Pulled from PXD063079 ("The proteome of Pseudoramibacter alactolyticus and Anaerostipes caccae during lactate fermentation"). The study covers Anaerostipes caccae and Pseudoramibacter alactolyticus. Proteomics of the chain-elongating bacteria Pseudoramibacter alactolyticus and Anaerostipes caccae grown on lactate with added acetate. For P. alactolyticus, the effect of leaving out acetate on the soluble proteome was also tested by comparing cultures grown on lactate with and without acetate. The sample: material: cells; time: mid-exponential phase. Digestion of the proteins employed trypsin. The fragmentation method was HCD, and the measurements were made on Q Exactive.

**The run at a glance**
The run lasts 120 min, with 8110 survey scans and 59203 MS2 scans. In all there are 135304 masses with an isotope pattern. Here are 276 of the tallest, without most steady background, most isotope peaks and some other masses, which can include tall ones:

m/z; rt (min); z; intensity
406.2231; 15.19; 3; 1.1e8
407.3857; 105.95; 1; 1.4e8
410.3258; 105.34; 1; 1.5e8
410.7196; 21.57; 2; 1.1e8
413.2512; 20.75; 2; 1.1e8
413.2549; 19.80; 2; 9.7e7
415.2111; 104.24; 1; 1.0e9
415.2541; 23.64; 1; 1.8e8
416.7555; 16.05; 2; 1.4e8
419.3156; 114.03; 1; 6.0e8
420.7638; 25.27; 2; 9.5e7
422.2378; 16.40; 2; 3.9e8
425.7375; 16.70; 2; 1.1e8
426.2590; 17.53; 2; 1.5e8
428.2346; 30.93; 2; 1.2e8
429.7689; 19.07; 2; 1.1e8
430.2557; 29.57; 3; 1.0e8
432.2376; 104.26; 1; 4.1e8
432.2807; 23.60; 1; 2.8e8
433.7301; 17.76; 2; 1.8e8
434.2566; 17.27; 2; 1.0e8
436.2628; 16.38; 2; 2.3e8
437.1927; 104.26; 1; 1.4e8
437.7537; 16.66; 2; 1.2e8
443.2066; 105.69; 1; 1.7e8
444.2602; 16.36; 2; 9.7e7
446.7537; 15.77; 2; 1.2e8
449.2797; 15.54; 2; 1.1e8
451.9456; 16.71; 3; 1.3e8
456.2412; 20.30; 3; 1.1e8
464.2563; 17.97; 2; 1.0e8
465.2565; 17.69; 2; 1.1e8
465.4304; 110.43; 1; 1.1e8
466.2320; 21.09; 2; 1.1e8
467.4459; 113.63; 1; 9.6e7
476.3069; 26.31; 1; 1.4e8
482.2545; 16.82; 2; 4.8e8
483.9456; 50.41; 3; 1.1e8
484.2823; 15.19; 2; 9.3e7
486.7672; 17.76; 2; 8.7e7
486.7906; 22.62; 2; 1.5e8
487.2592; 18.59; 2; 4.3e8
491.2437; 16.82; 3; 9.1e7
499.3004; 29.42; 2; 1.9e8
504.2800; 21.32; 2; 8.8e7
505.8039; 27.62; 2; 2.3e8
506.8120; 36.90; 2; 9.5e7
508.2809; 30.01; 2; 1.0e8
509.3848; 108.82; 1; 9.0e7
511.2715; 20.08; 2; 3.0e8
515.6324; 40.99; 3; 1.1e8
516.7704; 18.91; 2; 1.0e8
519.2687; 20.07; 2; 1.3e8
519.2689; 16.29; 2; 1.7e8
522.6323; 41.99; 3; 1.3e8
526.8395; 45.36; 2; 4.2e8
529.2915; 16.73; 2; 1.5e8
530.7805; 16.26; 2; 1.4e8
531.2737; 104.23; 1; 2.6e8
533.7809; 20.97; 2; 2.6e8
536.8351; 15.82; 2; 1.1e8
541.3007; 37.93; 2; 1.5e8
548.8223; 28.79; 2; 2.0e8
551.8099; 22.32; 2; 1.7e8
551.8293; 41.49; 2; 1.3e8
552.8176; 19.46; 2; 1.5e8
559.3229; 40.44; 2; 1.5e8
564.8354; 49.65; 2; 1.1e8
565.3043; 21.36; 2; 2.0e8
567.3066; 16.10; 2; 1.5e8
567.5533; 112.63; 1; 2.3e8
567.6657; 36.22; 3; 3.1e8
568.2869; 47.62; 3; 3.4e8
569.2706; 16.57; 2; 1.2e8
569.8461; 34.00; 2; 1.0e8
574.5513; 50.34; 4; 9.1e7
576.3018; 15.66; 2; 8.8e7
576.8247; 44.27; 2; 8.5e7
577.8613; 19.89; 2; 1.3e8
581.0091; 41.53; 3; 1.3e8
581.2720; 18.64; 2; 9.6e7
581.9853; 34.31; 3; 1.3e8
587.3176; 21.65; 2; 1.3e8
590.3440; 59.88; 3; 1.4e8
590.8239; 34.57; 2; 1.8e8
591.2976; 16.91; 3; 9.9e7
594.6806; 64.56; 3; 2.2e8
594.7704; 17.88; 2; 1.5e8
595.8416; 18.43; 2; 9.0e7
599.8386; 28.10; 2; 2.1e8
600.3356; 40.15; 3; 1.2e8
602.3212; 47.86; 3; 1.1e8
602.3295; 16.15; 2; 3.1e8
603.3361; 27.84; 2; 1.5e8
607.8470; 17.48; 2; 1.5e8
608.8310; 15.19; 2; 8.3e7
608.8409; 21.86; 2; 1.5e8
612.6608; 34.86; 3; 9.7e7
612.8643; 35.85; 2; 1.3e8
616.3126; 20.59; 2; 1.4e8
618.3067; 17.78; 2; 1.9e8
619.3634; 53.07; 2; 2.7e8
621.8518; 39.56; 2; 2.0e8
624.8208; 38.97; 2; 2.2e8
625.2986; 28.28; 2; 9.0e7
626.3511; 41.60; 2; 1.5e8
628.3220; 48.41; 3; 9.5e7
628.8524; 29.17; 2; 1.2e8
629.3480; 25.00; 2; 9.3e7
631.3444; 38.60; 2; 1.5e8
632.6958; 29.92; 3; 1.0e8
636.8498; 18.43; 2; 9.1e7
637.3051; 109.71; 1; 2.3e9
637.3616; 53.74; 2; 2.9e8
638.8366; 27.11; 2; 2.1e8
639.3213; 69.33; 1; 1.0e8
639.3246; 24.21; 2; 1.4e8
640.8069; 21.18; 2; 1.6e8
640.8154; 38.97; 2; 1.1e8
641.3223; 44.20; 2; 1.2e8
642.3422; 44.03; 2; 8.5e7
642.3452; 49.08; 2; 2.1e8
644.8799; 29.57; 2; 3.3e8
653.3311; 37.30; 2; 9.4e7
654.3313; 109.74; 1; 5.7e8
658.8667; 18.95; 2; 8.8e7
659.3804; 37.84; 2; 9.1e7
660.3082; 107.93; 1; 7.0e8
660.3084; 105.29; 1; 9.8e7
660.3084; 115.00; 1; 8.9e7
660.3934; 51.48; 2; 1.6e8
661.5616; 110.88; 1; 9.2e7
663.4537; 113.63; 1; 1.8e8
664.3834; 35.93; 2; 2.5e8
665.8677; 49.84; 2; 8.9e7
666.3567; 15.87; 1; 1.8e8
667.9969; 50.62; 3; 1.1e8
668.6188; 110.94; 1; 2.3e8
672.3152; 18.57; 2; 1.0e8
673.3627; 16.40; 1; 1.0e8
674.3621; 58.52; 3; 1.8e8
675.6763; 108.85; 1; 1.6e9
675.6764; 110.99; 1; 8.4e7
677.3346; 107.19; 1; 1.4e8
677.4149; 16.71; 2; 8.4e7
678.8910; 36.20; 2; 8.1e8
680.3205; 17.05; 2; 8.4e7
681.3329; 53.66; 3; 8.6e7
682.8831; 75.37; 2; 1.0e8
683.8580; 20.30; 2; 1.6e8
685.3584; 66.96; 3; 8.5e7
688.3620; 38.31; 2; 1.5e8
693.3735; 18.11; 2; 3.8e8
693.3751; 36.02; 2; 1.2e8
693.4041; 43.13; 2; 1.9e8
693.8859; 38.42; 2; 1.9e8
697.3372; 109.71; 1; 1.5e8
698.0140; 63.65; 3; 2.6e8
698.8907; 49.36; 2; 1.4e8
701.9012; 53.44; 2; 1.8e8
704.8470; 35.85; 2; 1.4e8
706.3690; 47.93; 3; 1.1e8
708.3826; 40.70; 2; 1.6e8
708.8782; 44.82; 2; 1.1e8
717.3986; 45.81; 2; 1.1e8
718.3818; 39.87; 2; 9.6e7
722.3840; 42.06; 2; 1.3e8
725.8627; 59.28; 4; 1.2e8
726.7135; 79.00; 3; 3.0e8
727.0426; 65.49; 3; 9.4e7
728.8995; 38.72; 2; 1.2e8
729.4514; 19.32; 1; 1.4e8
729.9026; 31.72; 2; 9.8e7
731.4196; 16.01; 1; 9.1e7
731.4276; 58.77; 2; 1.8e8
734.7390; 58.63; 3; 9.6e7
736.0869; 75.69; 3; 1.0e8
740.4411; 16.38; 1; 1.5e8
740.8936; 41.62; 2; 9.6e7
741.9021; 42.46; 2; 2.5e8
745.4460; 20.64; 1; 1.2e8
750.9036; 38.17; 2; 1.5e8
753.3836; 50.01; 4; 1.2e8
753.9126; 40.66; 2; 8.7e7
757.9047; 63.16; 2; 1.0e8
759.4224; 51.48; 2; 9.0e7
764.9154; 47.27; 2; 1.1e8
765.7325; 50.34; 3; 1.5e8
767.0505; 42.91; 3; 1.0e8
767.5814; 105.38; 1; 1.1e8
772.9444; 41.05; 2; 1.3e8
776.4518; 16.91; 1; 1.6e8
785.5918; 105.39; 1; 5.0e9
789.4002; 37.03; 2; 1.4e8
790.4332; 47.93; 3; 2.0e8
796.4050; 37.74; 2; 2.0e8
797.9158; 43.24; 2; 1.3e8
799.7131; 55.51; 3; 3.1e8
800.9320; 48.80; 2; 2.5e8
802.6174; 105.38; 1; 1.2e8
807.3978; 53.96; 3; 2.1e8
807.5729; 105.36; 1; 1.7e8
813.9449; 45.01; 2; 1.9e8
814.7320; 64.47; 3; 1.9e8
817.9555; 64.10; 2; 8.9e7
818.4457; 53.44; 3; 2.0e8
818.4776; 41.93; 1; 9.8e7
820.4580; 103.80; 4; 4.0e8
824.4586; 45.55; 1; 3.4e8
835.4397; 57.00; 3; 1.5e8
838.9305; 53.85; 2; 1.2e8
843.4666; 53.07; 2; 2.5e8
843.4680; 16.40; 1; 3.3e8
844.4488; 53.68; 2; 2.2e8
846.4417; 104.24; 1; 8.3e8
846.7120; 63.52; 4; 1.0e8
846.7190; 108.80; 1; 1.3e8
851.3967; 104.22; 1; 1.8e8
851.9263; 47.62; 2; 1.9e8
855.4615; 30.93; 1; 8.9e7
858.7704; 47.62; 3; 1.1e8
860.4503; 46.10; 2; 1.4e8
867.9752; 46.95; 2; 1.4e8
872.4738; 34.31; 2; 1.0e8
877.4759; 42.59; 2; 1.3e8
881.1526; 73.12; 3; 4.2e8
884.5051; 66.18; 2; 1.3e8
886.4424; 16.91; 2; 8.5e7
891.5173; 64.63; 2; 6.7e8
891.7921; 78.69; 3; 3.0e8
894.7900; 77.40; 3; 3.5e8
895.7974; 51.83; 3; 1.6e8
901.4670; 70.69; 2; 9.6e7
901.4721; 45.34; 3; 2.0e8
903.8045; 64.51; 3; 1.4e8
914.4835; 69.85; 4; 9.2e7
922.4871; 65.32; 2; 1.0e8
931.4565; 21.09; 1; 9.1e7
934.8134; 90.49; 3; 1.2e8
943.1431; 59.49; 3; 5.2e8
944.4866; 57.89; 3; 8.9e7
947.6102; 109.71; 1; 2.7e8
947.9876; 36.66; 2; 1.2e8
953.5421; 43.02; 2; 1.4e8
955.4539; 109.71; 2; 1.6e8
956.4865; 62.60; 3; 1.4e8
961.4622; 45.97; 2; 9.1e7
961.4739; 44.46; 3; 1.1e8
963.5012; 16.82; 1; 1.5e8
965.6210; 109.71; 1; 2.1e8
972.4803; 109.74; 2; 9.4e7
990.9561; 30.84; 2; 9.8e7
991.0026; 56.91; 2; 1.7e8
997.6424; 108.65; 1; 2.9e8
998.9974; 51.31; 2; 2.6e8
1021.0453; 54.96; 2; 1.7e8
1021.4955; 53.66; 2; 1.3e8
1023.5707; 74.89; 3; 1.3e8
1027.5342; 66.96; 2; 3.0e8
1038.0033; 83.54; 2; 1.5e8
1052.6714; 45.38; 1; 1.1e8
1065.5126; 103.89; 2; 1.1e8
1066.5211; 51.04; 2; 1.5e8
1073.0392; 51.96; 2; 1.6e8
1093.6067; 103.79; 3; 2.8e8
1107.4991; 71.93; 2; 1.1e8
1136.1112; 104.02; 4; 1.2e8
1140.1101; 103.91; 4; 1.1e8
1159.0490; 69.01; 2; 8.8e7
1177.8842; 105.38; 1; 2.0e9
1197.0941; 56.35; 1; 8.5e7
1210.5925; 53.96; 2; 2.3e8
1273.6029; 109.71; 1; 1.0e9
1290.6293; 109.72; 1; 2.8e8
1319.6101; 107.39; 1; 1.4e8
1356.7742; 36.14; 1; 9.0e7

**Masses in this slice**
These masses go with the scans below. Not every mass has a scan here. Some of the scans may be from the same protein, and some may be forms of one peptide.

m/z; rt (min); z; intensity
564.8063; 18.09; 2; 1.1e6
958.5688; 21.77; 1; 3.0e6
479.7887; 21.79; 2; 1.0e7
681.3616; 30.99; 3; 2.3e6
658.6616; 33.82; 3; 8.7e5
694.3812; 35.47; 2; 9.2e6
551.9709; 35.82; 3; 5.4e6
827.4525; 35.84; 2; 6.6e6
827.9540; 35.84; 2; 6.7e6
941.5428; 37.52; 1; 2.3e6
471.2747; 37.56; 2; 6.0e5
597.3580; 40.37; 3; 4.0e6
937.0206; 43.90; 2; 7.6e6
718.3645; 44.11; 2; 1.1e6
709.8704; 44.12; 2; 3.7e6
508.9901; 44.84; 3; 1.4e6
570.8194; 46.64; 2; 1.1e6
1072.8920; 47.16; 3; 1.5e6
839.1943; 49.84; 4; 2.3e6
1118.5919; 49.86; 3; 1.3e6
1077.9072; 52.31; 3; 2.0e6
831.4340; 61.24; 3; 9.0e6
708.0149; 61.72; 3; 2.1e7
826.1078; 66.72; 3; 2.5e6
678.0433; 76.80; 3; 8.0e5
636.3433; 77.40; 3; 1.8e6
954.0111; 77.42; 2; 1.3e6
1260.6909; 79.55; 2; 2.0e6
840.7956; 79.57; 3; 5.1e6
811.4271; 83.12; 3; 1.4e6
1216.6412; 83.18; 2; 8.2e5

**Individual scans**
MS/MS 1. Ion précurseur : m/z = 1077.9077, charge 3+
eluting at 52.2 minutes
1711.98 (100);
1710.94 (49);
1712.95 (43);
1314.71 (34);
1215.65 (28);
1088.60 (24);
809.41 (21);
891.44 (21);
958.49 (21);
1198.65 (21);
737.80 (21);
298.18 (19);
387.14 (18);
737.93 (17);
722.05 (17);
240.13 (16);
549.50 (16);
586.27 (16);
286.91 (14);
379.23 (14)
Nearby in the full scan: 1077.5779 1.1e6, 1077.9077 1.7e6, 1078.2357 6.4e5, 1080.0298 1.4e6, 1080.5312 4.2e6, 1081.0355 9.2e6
Annotation: 298.18: PVT internal; 1198.65: y11-NH3; 1215.65: y11; 1314.71: y12; 1710.94: y16
Proposed sequence: IGMTQIFQEDGTVVPVTVVQAGPC(+57.02)TVVQKK picked at isotope +2
Conf.: 60%
From: Large ribosomal subunit protein uL3 (rplC, E6MHM6), if the peptide is right

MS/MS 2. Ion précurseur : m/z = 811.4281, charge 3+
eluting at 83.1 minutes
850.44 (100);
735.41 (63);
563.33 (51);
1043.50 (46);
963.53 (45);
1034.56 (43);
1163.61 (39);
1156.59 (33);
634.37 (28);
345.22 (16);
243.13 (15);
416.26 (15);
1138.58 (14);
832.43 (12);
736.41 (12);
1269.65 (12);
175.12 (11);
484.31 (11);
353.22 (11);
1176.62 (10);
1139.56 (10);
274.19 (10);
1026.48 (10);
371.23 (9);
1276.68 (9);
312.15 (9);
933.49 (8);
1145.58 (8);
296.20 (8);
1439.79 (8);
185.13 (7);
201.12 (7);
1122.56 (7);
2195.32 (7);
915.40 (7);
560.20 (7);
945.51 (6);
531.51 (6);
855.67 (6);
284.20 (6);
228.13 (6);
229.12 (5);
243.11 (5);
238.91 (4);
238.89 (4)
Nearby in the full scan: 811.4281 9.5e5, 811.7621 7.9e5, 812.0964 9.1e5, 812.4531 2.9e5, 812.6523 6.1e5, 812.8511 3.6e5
Annotation: 175.12: y1; 185.13: AL internal; 201.12: b2; 229.12: DL internal; 243.13: IE internal; 274.19: y2; 284.20: IGI internal; 296.20: b3-H2O; 345.22: y3; 353.22: b4-H2O; 371.23: b4; 416.26: y4; 484.31: b5; 563.33: y5; 634.37: y6; 735.41: y7; 832.43: y8-H2O; 850.44: y8; 945.51: y9-H2O; 963.53: y9; 1026.48: b10-NH3; 1034.56: y10; 1043.50: b10; 1138.58: b11-H2O; 1139.56: b11-NH3; 1145.58: y11-H2O; 1156.59: b11; 1163.61: y11; 1269.65: b12; 1276.68: y12
Proposed sequence: LSIGIENSNDLLEALDTAFAAVR
Conf.: 99%
From: O-acetylhomoserine aminocarboxypropyltransferase/cysteine synthase (HMP0721_1186, E6MGQ3)

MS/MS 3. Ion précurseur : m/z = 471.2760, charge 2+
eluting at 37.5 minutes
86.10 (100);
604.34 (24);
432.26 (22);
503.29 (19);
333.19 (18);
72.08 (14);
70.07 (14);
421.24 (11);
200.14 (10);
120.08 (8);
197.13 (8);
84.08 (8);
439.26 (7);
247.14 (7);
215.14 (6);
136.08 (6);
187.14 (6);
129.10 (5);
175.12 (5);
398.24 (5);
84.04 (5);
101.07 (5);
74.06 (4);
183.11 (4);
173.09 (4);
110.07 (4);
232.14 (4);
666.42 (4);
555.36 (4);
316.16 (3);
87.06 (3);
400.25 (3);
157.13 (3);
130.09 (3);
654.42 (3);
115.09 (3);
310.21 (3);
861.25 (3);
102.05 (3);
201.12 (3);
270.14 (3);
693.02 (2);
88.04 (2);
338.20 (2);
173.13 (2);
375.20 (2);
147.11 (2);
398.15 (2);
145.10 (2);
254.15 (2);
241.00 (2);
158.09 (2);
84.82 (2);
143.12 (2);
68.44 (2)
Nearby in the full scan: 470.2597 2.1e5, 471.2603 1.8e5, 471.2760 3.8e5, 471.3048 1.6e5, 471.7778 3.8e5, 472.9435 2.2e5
Annotation: 72.08: immonium V; 74.06: immonium T; 84.04: a1; 86.10: immonium L/I; 101.07: immonium Q; 145.10: TA-CO internal; 158.09: y1-NH3; 173.09: TA internal; 173.13: VT-CO internal; 175.12: y1; 183.11: VT-H2O internal; 187.14: IT-CO internal; 197.13: a2; 201.12: VT internal; 215.14: IT internal; 232.14: y2; 310.21: a3; 316.16: y3-NH3; 333.19: y3; 338.20: b3; 421.24: b4-H2O; 432.26: y4; 439.26: b4; 503.29: y5; 604.34: y6
Proposed sequence: (-17.03)-QLITAVTGR
Conf.: 99%
From: Ion-translocating oxidoreductase complex subunit C (rnfC, E6MFT2)

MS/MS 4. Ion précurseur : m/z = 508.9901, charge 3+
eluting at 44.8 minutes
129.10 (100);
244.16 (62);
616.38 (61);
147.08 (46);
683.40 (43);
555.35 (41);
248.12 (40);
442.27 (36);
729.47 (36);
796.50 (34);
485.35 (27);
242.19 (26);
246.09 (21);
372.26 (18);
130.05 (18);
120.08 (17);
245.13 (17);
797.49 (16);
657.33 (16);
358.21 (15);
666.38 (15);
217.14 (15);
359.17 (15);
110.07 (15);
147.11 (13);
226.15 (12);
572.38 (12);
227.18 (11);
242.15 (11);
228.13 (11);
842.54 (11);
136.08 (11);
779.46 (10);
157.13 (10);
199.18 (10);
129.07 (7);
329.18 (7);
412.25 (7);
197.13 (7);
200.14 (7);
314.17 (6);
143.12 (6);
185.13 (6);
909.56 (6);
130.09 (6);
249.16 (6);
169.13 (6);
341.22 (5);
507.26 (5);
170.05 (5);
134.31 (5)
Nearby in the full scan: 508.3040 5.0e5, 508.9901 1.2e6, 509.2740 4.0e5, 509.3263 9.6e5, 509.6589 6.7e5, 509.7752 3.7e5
Annotation: 129.10: y1-H2O; 130.09: y1-NH3; 147.11: y1; 199.18: IL-CO internal; 200.14: b2; 217.14: LM-CO internal; 226.15: y2-H2O; 227.18: IL internal; 242.15: LQ internal; 242.19: LK internal; 244.16: y2; 245.13: LM internal; 314.17: AEI internal; 329.18: b3; 358.21: LLM internal; 372.26: y3; 442.27: b4; 485.35: y4; 555.35: b5; 616.38: y5; 666.38: b6-NH3; 683.40: b6; 729.47: y6; 779.46: b7-NH3; 796.50: b7; 842.54: y7; 909.56: b8
Proposed sequence: KAEILQLLMLKPK
Conf.: 99%
From: FeS assembly ATPase SufC (sufC, E6MIK1)

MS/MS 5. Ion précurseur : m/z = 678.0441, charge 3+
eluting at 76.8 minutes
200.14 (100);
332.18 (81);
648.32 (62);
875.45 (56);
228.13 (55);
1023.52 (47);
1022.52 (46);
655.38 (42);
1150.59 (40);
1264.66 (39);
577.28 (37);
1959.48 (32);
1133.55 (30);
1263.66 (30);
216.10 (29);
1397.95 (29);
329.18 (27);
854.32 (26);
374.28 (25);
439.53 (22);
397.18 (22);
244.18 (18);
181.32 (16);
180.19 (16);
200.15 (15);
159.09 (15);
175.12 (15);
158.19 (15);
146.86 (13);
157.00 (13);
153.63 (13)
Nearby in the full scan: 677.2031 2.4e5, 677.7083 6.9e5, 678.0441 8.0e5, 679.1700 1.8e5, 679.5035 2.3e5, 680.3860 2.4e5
Annotation: 200.14: a2; 216.10: TN internal; 228.13: b2; 329.18: TNI internal; 577.28: y5; 648.32: y6; 655.38: b6; 875.45: y8; 1022.52: y9; 1023.52: y9 13C; 1133.55: y10-NH3; 1150.59: y10; 1263.66: y11; 1264.66: y11 13C
Proposed sequence: NLVTNILLQFNLAEEATK picked at isotope +1
Conf.: 90%
From: Pyridoxal phosphate homeostasis protein (HMP0721_0432, E6MEJ9)

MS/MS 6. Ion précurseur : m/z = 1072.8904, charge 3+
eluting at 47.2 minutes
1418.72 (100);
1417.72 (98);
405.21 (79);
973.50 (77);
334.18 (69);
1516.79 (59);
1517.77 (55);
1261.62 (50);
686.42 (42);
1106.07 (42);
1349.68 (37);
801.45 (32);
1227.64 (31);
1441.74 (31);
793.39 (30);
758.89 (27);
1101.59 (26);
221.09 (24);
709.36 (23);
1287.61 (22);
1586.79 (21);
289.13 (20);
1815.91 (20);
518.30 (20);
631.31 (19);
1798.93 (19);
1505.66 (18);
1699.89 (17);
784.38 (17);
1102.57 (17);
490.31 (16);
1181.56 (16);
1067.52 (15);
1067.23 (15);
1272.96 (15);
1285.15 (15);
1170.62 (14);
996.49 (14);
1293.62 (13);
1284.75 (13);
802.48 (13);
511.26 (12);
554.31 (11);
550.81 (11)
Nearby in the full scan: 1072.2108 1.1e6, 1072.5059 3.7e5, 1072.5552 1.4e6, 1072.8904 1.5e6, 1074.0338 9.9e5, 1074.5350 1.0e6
Annotation: 221.09: b2; 289.13: C(+57.02)K internal; 334.18: b3; 405.21: b4; 490.31: a5; 518.30: b5; 631.31: y11^2+; 686.42: y6; 709.36: y13^2+; 758.89: y14^2+; 801.45: y7; 973.50: y9; 1101.59: y10; 1170.62: y22^2+; 1227.64: y23^2+; 1261.62: y11; 1285.15: y24^2+; 1287.61: b12; 1349.68: y25^2+; 1417.72: y13; 1418.72: y13 13C; 1441.74: y27^2+; 1516.79: y14; 1586.79: b15; 1699.89: b16; 1798.93: b17; 1815.91: y17
Proposed sequence: GYIAIEDNKPDAIN(+0.98)AIVGVC(+57.02)KGDDAVEVIR picked at isotope +1
Conf.: 65%
Not ruled out: GYIAIEDN(+0.98)KPDAINAIVGVC(+57.02)KGDDAVEVIR picked at isotope +1 (confidence 20%)
From: Ion-translocating oxidoreductase complex subunit C (rnfC, E6MFT2)

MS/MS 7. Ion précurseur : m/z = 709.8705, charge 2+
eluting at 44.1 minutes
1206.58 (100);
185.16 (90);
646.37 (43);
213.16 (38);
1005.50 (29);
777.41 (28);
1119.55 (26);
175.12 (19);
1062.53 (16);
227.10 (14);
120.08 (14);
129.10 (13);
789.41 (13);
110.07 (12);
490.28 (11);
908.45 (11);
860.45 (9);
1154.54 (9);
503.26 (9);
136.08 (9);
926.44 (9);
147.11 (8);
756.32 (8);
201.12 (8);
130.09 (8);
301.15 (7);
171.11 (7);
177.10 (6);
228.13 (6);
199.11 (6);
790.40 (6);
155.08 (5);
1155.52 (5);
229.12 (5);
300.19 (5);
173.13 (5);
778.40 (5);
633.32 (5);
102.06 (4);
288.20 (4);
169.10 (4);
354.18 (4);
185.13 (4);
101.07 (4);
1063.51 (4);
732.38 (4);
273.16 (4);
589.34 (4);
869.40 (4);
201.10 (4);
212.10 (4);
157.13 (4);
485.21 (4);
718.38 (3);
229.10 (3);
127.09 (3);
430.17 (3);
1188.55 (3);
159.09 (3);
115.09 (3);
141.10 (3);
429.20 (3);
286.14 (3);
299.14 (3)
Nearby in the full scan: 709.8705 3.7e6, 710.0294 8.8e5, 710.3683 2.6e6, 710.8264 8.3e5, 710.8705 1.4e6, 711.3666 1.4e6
Annotation: 127.09: GP-CO internal; 155.08: GP internal; 171.11: VA internal; 173.13: IS-CO internal; 175.12: y1; 185.16: a2; 201.10: PM-CO internal; 201.12: IS internal; 212.10: GGP internal; 213.16: b2; 228.13: GVA internal; 229.10: PM internal; 288.20: y2; 299.14: SGGP internal; 300.19: b3; 490.28: y4; 503.26: y9^2+; 589.34: y5; 646.37: y6; 777.41: y7; 908.45: y8; 1005.50: y9; 1062.53: y10; 1119.55: y11; 1206.58: y12
Proposed sequence: VISGGPMMGVAMLR
Conf.: 99%
From: Ion-translocating oxidoreductase complex subunit C (rnfC, E6MFT2)

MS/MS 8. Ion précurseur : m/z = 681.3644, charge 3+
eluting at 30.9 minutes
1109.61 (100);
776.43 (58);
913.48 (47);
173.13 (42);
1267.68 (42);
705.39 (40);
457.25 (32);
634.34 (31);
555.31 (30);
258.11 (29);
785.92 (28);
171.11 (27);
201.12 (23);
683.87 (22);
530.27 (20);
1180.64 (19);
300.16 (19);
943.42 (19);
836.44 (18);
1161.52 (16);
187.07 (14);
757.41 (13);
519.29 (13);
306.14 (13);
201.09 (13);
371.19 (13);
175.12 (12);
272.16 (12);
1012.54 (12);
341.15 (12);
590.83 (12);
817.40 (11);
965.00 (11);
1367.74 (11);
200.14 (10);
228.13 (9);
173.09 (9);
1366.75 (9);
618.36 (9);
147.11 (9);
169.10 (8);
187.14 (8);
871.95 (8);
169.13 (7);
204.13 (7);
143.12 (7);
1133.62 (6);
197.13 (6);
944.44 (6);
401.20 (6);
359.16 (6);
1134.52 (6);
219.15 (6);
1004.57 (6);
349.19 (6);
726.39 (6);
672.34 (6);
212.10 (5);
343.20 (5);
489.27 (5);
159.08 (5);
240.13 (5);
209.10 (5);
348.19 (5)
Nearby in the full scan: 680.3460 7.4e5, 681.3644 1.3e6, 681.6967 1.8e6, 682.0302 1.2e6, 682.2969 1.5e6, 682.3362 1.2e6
Annotation: 143.12: a2; 159.08: TG internal; 169.10: AP internal; 169.13: PV-CO internal; 171.11: b2; 173.09: AT internal; 173.13: TV-CO internal; 175.12: y1; 187.07: GE internal; 197.13: PV internal; 201.09: EA internal; 201.12: TV internal; 209.10: HA internal; 258.11: GEA internal; 272.16: a3; 300.16: b3; 306.14: TGF internal; 343.20: a4; 359.16: GEAT internal; 371.19: b4; 457.25: y9^2+; 519.29: y5; 555.31: y11^2+; 590.83: y12^2+; 618.36: y6; 634.34: y13^2+; 683.87: y14^2+; 705.39: y7; 757.41: y15^2+; 776.43: y8; 785.92: y16^2+; 836.44: y17^2+; 871.95: y18^2+; 913.48: y9; 965.00: y20^2+; 1012.54: y10; 1109.61: y11; 1180.64: y12; 1267.68: y13; 1366.75: y14
Proposed sequence: IGEATGFVSAPVHASVSGTVR
Conf.: 99%
From: Ion-translocating oxidoreductase complex subunit C (rnfC, E6MFT2)

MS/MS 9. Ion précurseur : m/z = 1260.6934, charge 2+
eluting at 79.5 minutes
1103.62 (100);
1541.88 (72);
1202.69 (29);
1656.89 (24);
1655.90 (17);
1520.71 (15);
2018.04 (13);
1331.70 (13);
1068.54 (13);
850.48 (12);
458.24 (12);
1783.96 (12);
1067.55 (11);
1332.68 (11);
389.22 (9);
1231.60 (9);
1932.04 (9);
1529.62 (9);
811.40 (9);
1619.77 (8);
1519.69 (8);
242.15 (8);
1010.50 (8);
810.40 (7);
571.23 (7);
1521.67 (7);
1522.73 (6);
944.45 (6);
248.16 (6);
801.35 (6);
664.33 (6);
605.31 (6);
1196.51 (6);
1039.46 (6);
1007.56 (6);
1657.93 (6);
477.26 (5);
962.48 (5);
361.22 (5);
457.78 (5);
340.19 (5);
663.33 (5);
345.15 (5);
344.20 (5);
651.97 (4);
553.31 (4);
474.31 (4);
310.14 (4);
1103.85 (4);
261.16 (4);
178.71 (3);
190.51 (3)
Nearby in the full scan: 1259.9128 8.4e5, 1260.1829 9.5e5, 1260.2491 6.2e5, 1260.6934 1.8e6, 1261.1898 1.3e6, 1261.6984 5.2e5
Annotation: 242.15: b3; 261.16: LF internal; 340.19: PLE internal; 361.22: a4; 389.22: b4; 850.48: y7; 1103.62: y10; 1202.69: y11; 1541.88: y14; 1655.90: y15; 1783.96: y16
Proposed sequence: AGLFLSFQNPLEVPGVTLSNFIR picked at isotope +1
Conf.: 90%
From: FeS assembly ATPase SufC (sufC, E6MIK1)

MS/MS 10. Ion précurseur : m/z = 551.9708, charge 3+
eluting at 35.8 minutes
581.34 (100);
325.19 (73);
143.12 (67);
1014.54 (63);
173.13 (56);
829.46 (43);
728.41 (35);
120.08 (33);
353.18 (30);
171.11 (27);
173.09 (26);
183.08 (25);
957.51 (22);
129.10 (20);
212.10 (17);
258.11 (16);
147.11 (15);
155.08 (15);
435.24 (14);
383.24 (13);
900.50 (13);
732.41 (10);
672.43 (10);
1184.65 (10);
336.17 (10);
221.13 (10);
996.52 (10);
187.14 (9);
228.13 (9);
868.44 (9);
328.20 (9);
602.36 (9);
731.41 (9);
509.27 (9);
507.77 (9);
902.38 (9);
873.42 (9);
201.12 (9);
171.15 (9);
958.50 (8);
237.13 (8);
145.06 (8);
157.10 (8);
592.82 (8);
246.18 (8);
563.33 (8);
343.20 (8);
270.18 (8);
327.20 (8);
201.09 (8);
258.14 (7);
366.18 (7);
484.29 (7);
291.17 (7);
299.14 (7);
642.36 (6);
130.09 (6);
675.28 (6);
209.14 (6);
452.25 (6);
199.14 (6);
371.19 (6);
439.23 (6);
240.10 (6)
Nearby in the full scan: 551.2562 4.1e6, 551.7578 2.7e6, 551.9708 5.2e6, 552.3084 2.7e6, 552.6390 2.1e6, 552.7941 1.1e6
Annotation: 120.08: immonium F; 129.10: y1-H2O; 130.09: y1-NH3; 143.12: GI-CO internal; 147.11: y1; 157.10: VG internal; 171.11: GI internal; 173.09: a2; 183.08: b2-H2O; 201.09: b2; 209.14: HV-CO internal; 228.13: GLG internal; 237.13: HV internal; 240.10: b3-H2O; 246.18: y2; 258.11: b3; 270.18: GIV internal; 291.17: y5^2+; 327.20: GIVG internal; 336.17: PTH internal; 343.20: a4; 353.18: b4-H2O; 371.19: b4; 383.24: y3; 435.24: PTHV internal; 452.25: b5-H2O; 484.29: y4; 507.77: y10^2+; 509.27: b6-H2O; 563.33: y5-H2O; 581.34: y5; 592.82: y12^2+; 642.36: y13^2+; 728.41: y6; 829.46: y7; 900.50: y8; 957.51: y9; 996.52: y10-H2O; 1014.54: y10; 1184.65: y12
Proposed sequence: EAGIVGLGGATFPTHVK
Conf.: 99%
From: Ion-translocating oxidoreductase complex subunit C (rnfC, E6MFT2)

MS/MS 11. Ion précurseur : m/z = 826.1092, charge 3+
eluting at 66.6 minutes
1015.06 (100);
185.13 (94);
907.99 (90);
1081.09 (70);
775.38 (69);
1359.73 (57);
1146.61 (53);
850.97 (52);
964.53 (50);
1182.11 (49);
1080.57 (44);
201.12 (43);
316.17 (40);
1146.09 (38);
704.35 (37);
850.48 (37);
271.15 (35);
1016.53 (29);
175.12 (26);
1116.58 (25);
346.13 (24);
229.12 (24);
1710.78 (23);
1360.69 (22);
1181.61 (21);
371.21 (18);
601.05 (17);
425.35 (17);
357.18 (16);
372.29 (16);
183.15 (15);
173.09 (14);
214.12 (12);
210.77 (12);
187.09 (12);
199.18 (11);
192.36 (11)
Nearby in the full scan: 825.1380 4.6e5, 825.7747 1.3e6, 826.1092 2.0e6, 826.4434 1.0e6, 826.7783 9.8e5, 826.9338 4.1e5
Annotation: 175.12: y1; 185.13: b2; 201.12: LD-CO internal; 229.12: LD internal; 316.17: b3; 357.18: y3-NH3; 704.35: y6; 775.38: y7; 850.48: y16^2+; 850.97: b16^2+; 907.99: y17^2+; 964.53: y18^2+; 1015.06: y19^2+; 1016.53: y10; 1080.57: y20^2+; 1116.58: b10; 1146.09: y21^2+; 1181.61: y22^2+; 1182.11: y22^2+ 13C; 1359.73: y13; 1360.69: b12
Proposed sequence: IAMMTLDLARPFVGAIAC(+57.02)GIAQR picked at isotope +1
Conf.: 99%
From: Acyl-CoA dehydrogenase, C-terminal domain protein (HMP0721_2031, E6MJ46)

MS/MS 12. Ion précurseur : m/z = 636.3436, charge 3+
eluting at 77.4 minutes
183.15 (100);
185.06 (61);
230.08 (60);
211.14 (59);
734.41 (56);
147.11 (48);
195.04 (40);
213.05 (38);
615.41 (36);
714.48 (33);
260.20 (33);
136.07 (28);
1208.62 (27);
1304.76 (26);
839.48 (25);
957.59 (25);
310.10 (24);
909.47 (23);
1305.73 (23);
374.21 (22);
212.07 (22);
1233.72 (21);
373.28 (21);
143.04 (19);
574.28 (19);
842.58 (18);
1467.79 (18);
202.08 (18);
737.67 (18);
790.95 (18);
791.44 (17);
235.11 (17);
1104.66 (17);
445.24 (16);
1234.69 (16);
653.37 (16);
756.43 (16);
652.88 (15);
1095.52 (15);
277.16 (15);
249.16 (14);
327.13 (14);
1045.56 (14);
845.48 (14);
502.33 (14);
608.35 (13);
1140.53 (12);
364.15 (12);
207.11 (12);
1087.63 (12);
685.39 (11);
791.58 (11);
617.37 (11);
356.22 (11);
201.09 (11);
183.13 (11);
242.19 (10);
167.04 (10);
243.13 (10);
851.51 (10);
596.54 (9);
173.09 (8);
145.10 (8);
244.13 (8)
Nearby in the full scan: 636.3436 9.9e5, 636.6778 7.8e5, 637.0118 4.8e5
Annotation: 136.07: immonium Y; 147.11: y1; 173.09: AE-CO internal; 183.15: PL-CO internal; 201.09: AE internal; 202.08: a2; 207.11: YA-CO internal; 211.14: PL internal; 212.07: b2-H2O; 213.05: b2-NH3; 230.08: b2; 235.11: YA internal; 242.19: y2-H2O; 243.13: LE internal; 249.16: LY-CO internal; 260.20: y2; 277.16: LY internal; 310.10: b3-NH3; 327.13: b3; 356.22: LEI internal; 373.28: y3; 374.21: PLY internal; 445.24: PLYA internal; 502.33: y4; 608.35: y10-H2O^2+; 615.41: y5; 652.88: y11^2+; 714.48: y6; 734.41: y12^2+; 790.95: y13^2+; 839.48: y14^2+; 842.58: y7; 957.59: y8; 1087.63: y9-NH3; 1104.66: y9; 1233.72: y10; 1304.76: y11; 1467.79: y12
Proposed sequence: DNPLYAEFDKVLEILK
Conf.: 99%
From: Phosphomethylpyrimidine synthase (thiC, E6MHU6)

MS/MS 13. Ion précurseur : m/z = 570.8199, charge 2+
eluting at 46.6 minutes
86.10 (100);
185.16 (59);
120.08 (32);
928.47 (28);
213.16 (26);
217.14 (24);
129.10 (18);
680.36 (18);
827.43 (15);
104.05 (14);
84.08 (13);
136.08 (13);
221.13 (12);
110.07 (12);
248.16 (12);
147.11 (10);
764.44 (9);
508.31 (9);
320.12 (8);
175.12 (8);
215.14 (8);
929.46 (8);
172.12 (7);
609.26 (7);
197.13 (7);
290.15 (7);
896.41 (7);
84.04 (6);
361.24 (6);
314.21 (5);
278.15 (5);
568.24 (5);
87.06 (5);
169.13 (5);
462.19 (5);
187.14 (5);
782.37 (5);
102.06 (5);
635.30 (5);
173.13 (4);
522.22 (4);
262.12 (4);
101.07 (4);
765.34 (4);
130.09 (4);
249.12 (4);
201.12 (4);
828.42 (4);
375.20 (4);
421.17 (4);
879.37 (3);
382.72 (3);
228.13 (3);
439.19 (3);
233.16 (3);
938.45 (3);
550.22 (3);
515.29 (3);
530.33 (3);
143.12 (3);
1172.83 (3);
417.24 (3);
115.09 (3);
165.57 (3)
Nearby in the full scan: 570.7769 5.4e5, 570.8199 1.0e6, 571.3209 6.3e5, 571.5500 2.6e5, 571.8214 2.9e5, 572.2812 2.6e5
Annotation: 84.08: immonium K-NH3; 86.10: immonium L/I; 120.08: immonium F; 129.10: y1-H2O; 130.09: y1-NH3; 147.11: y1; 185.16: a2; 187.14: LT-CO internal; 197.13: LT-H2O internal; 213.16: b2; 215.14: LT internal; 221.13: TF-CO internal; 248.16: y2; 249.12: TF internal; 314.21: b3; 320.12: FGD internal; 361.24: y3; 421.17: TFGD internal; 508.31: y4; 680.36: y6; 827.43: y7; 928.47: y8
Proposed sequence: VLTFGDFITK
Conf.: 99%
From: Orotate phosphoribosyltransferase (pyrE, E6MGH1)

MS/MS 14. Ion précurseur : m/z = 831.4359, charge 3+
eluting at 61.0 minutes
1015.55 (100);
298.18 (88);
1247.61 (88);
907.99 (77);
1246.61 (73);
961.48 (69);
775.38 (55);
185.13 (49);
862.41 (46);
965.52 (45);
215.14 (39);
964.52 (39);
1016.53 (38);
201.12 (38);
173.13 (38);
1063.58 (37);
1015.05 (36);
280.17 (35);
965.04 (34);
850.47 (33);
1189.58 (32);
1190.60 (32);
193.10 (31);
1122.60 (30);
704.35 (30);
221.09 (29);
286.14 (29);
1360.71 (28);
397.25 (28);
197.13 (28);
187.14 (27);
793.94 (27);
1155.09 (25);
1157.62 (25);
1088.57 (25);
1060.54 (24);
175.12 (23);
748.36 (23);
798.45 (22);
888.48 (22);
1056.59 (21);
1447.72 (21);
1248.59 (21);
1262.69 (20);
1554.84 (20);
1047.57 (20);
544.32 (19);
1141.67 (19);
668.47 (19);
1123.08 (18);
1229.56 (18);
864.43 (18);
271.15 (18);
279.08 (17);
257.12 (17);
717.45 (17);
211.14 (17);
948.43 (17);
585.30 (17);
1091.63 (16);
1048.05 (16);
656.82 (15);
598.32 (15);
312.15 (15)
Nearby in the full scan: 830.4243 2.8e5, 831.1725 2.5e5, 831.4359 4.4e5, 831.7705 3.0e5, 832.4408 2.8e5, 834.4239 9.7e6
Annotation: 175.12: y1; 185.13: b2; 544.32: y5; 704.35: y6; 775.38: y7; 793.94: y15^2+; 850.47: y16^2+; 888.48: y8; 907.99: y17^2+; 964.52: y18^2+; 1015.05: y19^2+; 1015.55: y19^2+ 13C; 1016.53: y10; 1088.57: y20^2+; 1262.69: y12
Proposed sequence: IAMM(+15.99)TLDLARPFVGAIAC(+57.02)GIAQR picked at isotope +1
Conf.: 95%
From: Acyl-CoA dehydrogenase, C-terminal domain protein (HMP0721_2031, E6MJ46)

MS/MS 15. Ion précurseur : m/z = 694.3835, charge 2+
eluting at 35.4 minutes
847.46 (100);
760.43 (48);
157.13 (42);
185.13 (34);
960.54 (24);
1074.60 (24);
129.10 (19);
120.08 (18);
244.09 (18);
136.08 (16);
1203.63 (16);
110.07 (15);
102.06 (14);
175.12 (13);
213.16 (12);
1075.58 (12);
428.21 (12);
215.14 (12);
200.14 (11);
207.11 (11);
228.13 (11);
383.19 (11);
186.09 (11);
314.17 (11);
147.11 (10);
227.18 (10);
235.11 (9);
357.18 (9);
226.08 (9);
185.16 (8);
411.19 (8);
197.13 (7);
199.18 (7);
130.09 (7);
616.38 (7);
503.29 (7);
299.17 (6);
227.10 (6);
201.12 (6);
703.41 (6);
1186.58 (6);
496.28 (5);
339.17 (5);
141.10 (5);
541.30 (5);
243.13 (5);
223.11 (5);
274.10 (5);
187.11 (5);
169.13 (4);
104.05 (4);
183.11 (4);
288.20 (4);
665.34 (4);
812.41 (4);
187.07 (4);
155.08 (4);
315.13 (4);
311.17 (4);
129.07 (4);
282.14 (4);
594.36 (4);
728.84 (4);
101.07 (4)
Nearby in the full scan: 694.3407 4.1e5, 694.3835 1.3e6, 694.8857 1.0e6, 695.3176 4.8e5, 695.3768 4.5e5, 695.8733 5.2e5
Annotation: 102.06: immonium E; 157.13: a2; 175.12: y1; 183.11: LS-H2O internal; 185.13: b2; 197.13: TL-H2O internal; 200.14: NL-CO internal; 201.12: LS internal; 215.14: TL internal; 226.08: EN-H2O internal; 228.13: NL internal; 243.13: LE internal; 244.09: EN internal; 288.20: y2; 314.17: b3; 339.17: LEN-H2O internal; 357.18: LEN internal; 411.19: b4-NH3; 428.21: b4; 503.29: y4; 541.30: b5; 616.38: y5; 703.41: y6; 760.43: y7; 847.46: y8; 960.54: y9; 1074.60: y10; 1203.63: y11
Proposed sequence: ALENLSGSLNTLR
Conf.: 99%
From: Ribosome-recycling factor (frr, E6MF54)

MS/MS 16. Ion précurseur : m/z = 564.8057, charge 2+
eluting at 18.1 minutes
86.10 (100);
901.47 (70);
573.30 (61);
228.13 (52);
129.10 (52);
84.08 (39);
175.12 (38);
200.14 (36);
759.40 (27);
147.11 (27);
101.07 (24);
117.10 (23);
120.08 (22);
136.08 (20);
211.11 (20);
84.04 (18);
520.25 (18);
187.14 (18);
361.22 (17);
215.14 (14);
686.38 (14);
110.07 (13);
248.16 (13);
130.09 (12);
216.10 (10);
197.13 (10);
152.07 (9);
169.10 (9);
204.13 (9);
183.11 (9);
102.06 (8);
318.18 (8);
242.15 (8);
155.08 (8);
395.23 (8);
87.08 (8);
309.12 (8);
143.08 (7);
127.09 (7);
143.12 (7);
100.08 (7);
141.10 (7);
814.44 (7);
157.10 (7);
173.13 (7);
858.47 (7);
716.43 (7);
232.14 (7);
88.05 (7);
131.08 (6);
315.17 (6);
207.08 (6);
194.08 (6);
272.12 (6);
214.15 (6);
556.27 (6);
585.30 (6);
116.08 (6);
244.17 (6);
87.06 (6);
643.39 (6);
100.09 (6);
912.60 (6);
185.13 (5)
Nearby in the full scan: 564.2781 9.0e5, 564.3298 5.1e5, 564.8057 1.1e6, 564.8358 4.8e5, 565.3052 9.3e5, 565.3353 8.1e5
Annotation: 84.04: immonium Q-NH3; 86.10: immonium L/I; 101.07: immonium Q; 175.12: y1; 200.14: a2; 211.11: b2-NH3; 214.15: QL-CO internal; 216.10: QS internal; 228.13: b2; 242.15: QL internal; 315.17: b3; 361.22: y3; 573.30: y5; 686.38: y6; 814.44: y7; 901.47: y8
Proposed sequence: VQSQLPDSVR
Conf.: 99%
From: Pyridoxal phosphate homeostasis protein (HMP0721_0432, E6MEJ9)

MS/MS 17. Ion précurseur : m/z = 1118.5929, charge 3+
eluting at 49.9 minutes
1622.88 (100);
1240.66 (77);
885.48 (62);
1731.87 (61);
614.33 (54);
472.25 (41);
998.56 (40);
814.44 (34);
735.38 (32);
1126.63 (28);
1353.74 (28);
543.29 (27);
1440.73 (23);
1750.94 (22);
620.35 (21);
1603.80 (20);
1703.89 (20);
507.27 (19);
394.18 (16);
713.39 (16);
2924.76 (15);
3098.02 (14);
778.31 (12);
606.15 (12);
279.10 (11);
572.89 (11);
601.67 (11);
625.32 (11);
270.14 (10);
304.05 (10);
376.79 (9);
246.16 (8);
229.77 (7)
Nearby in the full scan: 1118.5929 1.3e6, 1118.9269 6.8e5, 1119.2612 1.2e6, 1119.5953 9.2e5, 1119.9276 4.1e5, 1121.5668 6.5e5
Annotation: 246.16: y2; 270.14: APT internal; 279.10: DY internal; 394.18: b4; 472.25: y4; 507.27: b5; 543.29: y5; 614.33: y6; 620.35: b6; 713.39: y7; 735.38: b7; 814.44: y8; 885.48: y9; 998.56: y10; 1126.63: y11; 1240.66: y12; 1353.74: y13; 1440.73: b13; 1603.80: b14; 1622.88: y16; 1731.87: b16; 1750.94: y18
Proposed sequence: ANAHILDKVTVDYYGAPTAINQLATVAAPEAR
Conf.: 99%
From: Ribosome-recycling factor (frr, E6MF54)

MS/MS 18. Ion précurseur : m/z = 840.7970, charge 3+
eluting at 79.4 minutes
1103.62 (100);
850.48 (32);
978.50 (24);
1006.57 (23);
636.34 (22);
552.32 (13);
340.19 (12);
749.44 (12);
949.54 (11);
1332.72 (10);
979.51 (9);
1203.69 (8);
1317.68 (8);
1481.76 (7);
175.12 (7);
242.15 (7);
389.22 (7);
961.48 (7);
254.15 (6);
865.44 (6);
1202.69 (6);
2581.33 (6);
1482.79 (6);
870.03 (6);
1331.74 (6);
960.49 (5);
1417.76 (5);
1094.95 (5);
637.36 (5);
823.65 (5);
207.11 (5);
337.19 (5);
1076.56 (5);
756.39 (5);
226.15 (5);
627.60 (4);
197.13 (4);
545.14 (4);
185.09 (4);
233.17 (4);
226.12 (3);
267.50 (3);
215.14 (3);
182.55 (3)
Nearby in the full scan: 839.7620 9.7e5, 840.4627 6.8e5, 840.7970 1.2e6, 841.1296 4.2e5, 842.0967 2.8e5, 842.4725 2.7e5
Annotation: 175.12: y1; 197.13: VP internal; 215.14: TL internal; 242.15: b3; 254.15: VPG internal; 340.19: PLE internal; 389.22: b4; 552.32: y10^2+; 636.34: y5; 749.44: y6; 850.48: y7; 949.54: y8; 960.49: b9-H2O; 961.48: b9-NH3; 978.50: b9; 1006.57: y9; 1103.62: y10; 1202.69: y11; 1203.69: y11 13C; 1317.68: b12; 1331.74: y12
Proposed sequence: AGLFLSFQNPLEVPGVTLSNFIR picked at isotope +1
Conf.: 99%
From: FeS assembly ATPase SufC (sufC, E6MIK1)

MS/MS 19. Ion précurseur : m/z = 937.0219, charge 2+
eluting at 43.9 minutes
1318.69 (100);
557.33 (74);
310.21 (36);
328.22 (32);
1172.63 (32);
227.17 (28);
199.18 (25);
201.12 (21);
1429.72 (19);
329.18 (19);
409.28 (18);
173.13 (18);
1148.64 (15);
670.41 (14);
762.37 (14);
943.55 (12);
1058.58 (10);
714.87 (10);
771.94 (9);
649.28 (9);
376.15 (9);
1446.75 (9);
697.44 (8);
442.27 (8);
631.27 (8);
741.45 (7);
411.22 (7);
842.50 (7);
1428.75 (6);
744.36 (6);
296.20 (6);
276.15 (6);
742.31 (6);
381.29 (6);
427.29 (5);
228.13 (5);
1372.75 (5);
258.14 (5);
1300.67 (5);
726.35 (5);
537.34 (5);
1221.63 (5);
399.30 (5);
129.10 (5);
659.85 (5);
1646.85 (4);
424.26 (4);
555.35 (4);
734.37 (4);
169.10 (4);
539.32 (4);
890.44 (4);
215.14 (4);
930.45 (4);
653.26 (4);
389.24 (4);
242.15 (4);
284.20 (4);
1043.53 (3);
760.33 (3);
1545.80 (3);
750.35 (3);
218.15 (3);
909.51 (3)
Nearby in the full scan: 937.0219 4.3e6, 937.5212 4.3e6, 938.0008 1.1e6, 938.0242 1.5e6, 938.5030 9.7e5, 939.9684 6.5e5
Annotation: 129.10: y1-H2O; 169.10: PA internal; 173.13: TV-CO internal; 199.18: a2; 201.12: TV internal; 215.14: IT internal; 227.17: b2; 228.13: VQ internal; 258.14: y2-H2O; 276.15: y2; 310.21: b3-H2O; 328.22: b3; 329.18: TVQ internal; 376.15: PYD internal; 389.24: y3; 399.30: a4; 409.28: b4-H2O; 411.22: PAIE internal; 427.29: b4; 442.27: y4-H2O; 537.34: b5-H2O; 539.32: y5-H2O; 555.35: b5; 557.33: y5; 649.28: PYDTTA internal; 659.85: y12^2+; 670.41: y6; 714.87: y13-H2O^2+; 741.45: y7; 842.50: y8; 943.55: y9; 1058.58: y10; 1221.63: y11; 1300.67: y12-H2O; 1318.69: y12; 1428.75: y13-H2O; 1429.72: y13-NH3; 1446.75: y13; 1545.80: y14; 1646.85: y15
Proposed sequence: LITVQPYDTTALPAIEK
Conf.: 99%
From: Ribosome-recycling factor (frr, E6MF54)

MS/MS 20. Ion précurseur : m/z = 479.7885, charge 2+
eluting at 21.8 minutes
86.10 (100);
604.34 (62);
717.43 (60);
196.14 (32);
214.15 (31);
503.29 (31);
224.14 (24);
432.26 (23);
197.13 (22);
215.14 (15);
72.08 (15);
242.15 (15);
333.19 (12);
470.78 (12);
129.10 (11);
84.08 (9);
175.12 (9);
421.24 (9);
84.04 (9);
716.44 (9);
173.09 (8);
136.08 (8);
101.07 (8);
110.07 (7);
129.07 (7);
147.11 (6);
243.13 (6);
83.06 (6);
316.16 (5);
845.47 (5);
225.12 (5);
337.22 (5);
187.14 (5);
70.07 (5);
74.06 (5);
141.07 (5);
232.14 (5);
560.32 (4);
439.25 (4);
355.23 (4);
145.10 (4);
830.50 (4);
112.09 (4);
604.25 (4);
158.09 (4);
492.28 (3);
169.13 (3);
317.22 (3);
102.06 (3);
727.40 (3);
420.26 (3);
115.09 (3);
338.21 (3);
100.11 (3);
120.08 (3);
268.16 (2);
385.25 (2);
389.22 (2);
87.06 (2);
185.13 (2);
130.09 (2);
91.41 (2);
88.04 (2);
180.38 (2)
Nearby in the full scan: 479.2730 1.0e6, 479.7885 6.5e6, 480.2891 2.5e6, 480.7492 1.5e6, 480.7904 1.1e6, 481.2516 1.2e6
Against scan 3, this peptide measures about 17.02 Da heavier. The peaks in common include that scan's y1, y2, y3, y4, y5 and y6. Moved by the same mass: that scan's b3 to 355.23.
Annotation: 72.08: immonium V; 74.06: immonium T; 84.04: immonium Q-NH3; 86.10: immonium L/I; 101.07: a1; 112.09: immonium R-NH3; 145.10: TA-CO internal; 158.09: y1-NH3; 173.09: TA internal; 175.12: y1; 187.14: IT-CO internal; 197.13: IT-H2O internal; 214.15: a2; 215.14: IT internal; 224.14: b2-H2O; 225.12: b2-NH3; 232.14: y2; 242.15: b2; 316.16: y3-NH3; 333.19: y3; 337.22: b3-H2O; 338.21: b3-NH3; 355.23: b3; 385.25: ITAV internal; 432.26: y4; 439.25: b4-NH3; 470.78: parent-H2O^2+; 503.29: y5; 604.34: y6; 717.43: y7; 830.50: y8
Proposed sequence: QLITAVTGR
Conf.: 99%
From: Ion-translocating oxidoreductase complex subunit C (rnfC, E6MFT2)

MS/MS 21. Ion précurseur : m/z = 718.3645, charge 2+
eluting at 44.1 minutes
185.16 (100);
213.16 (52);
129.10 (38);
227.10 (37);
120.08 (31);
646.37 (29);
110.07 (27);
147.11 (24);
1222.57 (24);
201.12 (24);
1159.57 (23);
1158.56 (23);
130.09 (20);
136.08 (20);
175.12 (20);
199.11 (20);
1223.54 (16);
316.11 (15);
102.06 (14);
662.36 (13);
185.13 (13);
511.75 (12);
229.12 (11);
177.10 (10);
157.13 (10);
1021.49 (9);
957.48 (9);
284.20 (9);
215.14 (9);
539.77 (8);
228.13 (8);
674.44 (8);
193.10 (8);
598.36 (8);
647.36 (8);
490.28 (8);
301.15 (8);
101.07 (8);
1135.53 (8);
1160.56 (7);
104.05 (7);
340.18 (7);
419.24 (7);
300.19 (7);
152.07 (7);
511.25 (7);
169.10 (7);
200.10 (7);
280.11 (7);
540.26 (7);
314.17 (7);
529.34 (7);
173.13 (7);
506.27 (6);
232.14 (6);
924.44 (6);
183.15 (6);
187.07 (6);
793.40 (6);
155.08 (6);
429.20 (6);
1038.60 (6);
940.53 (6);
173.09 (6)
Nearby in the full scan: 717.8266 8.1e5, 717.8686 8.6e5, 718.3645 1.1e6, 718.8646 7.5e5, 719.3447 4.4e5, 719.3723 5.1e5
Annotation: 104.05: immonium M; 175.12: y1; 185.16: a2; 213.16: b2; 228.13: GVA internal; 300.19: b3; 419.24: y3; 490.28: y4; 511.25: y9^2+; 511.75: y9^2+ 13C; 539.77: y10^2+; 646.37: y6; 793.40: y7; 924.44: y8; 1021.49: y9; 1135.53: y11; 1222.57: y12
Proposed sequence: VISGGPMM(+15.99)GVAMLR picked at isotope +1
Conf.: 75%
Not ruled out: VISGGPMMGVAM(+15.99)LR picked at isotope +1 (confidence 10%); VISGGPM(+15.99)MGVAMLR picked at isotope +1 (confidence 5%)
These differ only in where the modification sits.
From: Ion-translocating oxidoreductase complex subunit C (rnfC, E6MFT2)

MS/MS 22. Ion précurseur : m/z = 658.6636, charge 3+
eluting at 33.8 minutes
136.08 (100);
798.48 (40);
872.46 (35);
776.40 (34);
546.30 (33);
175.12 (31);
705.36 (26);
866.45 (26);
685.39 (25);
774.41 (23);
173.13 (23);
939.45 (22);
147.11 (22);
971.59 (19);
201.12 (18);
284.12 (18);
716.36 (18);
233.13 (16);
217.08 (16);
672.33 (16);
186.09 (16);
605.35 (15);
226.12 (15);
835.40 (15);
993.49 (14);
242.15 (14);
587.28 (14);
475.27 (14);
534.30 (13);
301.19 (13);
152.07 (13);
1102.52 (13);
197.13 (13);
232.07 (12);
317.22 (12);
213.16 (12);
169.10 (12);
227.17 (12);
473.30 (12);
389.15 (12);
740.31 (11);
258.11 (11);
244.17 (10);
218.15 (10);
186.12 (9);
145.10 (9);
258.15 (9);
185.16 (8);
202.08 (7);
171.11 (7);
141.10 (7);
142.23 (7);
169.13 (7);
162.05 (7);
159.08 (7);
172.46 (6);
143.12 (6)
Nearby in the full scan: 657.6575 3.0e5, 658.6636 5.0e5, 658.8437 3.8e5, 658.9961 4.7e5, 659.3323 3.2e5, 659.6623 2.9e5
Annotation: 136.08: immonium Y; 147.11: y1; 173.13: a2; 201.12: b2; 218.15: y2; 284.12: PAD internal; 317.22: y3; 389.15: C(+57.02)ID internal; 705.36: y6; 776.40: y7; 872.46: b8; 939.45: y8; 1102.52: y9
Proposed sequence: TVKPYPADYYAC(+57.02)IDVAK
Conf.: 99%
From: Flavodoxin-like domain-containing protein (HMP0721_1388, E6MHA3)

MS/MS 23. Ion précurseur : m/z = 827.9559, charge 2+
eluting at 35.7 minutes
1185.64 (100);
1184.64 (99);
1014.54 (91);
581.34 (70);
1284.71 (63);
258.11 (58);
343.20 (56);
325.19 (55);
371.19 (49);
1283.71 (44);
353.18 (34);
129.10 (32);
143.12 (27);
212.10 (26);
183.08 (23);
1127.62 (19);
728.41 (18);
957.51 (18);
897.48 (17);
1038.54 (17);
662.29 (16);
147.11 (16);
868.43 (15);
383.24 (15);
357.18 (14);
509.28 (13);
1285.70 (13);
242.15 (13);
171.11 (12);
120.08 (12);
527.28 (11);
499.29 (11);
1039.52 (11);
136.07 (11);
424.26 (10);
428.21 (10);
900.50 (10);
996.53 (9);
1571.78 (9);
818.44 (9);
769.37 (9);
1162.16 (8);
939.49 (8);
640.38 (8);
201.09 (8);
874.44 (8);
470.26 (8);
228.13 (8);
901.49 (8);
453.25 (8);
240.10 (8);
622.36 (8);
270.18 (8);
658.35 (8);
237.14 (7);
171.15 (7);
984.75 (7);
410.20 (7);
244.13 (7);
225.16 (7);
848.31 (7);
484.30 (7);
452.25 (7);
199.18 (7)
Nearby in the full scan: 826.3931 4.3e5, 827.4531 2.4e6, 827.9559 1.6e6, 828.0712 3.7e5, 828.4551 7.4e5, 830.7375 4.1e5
Annotation: 120.08: immonium F; 129.10: y1-H2O; 143.12: GI-CO internal; 147.11: y1; 171.11: GI internal; 183.08: b2-H2O; 201.09: b2; 228.13: GLG internal; 237.14: HV internal; 240.10: b3-H2O; 242.15: AGI internal; 258.11: b3; 270.18: GIV internal; 343.20: a4; 353.18: b4-H2O; 371.19: b4; 383.24: y3; 452.25: b5-H2O; 470.26: b5; 499.29: a6; 509.28: b6-H2O; 527.28: b6; 581.34: y5; 622.36: b7-H2O; 640.38: b7; 728.41: y6; 818.44: parent-H2O^2+; 900.50: y8; 939.49: y9-H2O; 957.51: y9; 996.53: y10-H2O; 1014.54: y10; 1127.62: y11; 1184.64: y12; 1185.64: y12 13C; 1283.71: y13; 1284.71: y13 13C
Proposed sequence: EAGIVGLGGATFPTHVK picked at isotope +1
Conf.: 99%
From: Ion-translocating oxidoreductase complex subunit C (rnfC, E6MFT2)

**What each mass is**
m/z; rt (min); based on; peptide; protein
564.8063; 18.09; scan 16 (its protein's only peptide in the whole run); VQSQLPDSVR; Pyridoxal phosphate homeostasis protein (E6MEJ9) (rests on one peptide)
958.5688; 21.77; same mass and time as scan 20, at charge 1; QLITAVTGR; rnfC
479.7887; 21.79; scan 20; QLITAVTGR; rnfC
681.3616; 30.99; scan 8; IGEATGFVSAPVHASVSGTVR; rnfC
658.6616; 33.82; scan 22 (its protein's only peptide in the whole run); TVKPYPADYYAC(+57.02)IDVAK; Flavodoxin-like domain-containing protein (E6MHA3) (rests on one peptide)
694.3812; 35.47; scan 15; ALENLSGSLNTLR; frr
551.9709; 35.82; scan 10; EAGIVGLGGATFPTHVK; rnfC
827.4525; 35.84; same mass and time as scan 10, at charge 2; EAGIVGLGGATFPTHVK; rnfC
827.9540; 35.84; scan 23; EAGIVGLGGATFPTHVK picked at isotope +1; rnfC
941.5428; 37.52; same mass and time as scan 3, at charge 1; (-17.03)-QLITAVTGR; rnfC
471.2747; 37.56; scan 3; (-17.03)-QLITAVTGR; rnfC
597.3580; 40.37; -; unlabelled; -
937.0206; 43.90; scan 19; LITVQPYDTTALPAIEK; frr
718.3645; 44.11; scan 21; VISGGPMM(+15.99)GVAMLR picked at isotope +1 (site uncertain); rnfC
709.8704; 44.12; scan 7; VISGGPMMGVAMLR; rnfC
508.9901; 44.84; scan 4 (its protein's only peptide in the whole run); KAEILQLLMLKPK; sufC (rests on one peptide)
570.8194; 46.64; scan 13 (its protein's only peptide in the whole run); VLTFGDFITK; pyrE (rests on one peptide)
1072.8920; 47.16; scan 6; GYIAIEDNKPDAIN(+0.98)AIVGVC(+57.02)KGDDAVEVIR picked at isotope +1 (uncertain); rnfC
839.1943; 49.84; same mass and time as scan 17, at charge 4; ANAHILDKVTVDYYGAPTAINQLATVAAPEAR; frr
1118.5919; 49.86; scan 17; ANAHILDKVTVDYYGAPTAINQLATVAAPEAR; frr
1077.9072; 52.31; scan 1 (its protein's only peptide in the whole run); IGMTQIFQEDGTVVPVTVVQAGPC(+57.02)TVVQKK picked at isotope +2 (uncertain); rplC, if the peptide is right (rests on one peptide)
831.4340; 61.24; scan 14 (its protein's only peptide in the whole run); IAMM(+15.99)TLDLARPFVGAIAC(+57.02)GIAQR picked at isotope +1; Acyl-CoA dehydrogenase, C-terminal domain protein (E6MJ46) (rests on one peptide)
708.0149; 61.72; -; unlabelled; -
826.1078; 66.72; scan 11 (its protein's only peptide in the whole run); IAMMTLDLARPFVGAIAC(+57.02)GIAQR picked at isotope +1; Acyl-CoA dehydrogenase, C-terminal domain protein (E6MJ46) (rests on one peptide)
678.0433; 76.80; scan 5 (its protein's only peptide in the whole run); NLVTNILLQFNLAEEATK picked at isotope +1; Pyridoxal phosphate homeostasis protein (E6MEJ9) (rests on one peptide)
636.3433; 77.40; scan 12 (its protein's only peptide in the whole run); DNPLYAEFDKVLEILK; thiC (rests on one peptide)
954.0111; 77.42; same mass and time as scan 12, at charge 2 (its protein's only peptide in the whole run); DNPLYAEFDKVLEILK; thiC (rests on one peptide)
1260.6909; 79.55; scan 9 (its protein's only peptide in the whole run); AGLFLSFQNPLEVPGVTLSNFIR picked at isotope +1; sufC (rests on one peptide)
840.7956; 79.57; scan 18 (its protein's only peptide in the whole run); AGLFLSFQNPLEVPGVTLSNFIR picked at isotope +1; sufC (rests on one peptide)
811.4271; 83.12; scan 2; LSIGIENSNDLLEALDTAFAAVR; O-acetylhomoserine aminocarboxypropyltransferase/cysteine synthase (E6MGQ3)
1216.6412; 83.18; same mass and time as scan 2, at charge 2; LSIGIENSNDLLEALDTAFAAVR; O-acetylhomoserine aminocarboxypropyltransferase/cysteine synthase (E6MGQ3)

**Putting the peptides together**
- Scans 3, 6, 7, 8, 10, 20, 21 and 23: 5 peptides of Ion-translocating oxidoreductase complex subunit C (rnfC, E6MFT2). These scans cover residues 25-45, 95-111, 164-193, 205-213 and 290-303 of its 410 residues.
- Scans 4, 9 and 18: 2 peptides of FeS assembly ATPase SufC (sufC, E6MIK1). These scans cover residues 82-104 and 153-165 of its 253 residues.
- Scans 5 and 16: 2 peptides of Pyridoxal phosphate homeostasis protein (HMP0721_0432, E6MEJ9). These scans cover residues 23-32 and 118-135 of its 232 residues.
- Scans 15, 17 and 19: 3 peptides of Ribosome-recycling factor (frr, E6MF54). These scans cover residues 16-28 and 32-80 of its 185 residues.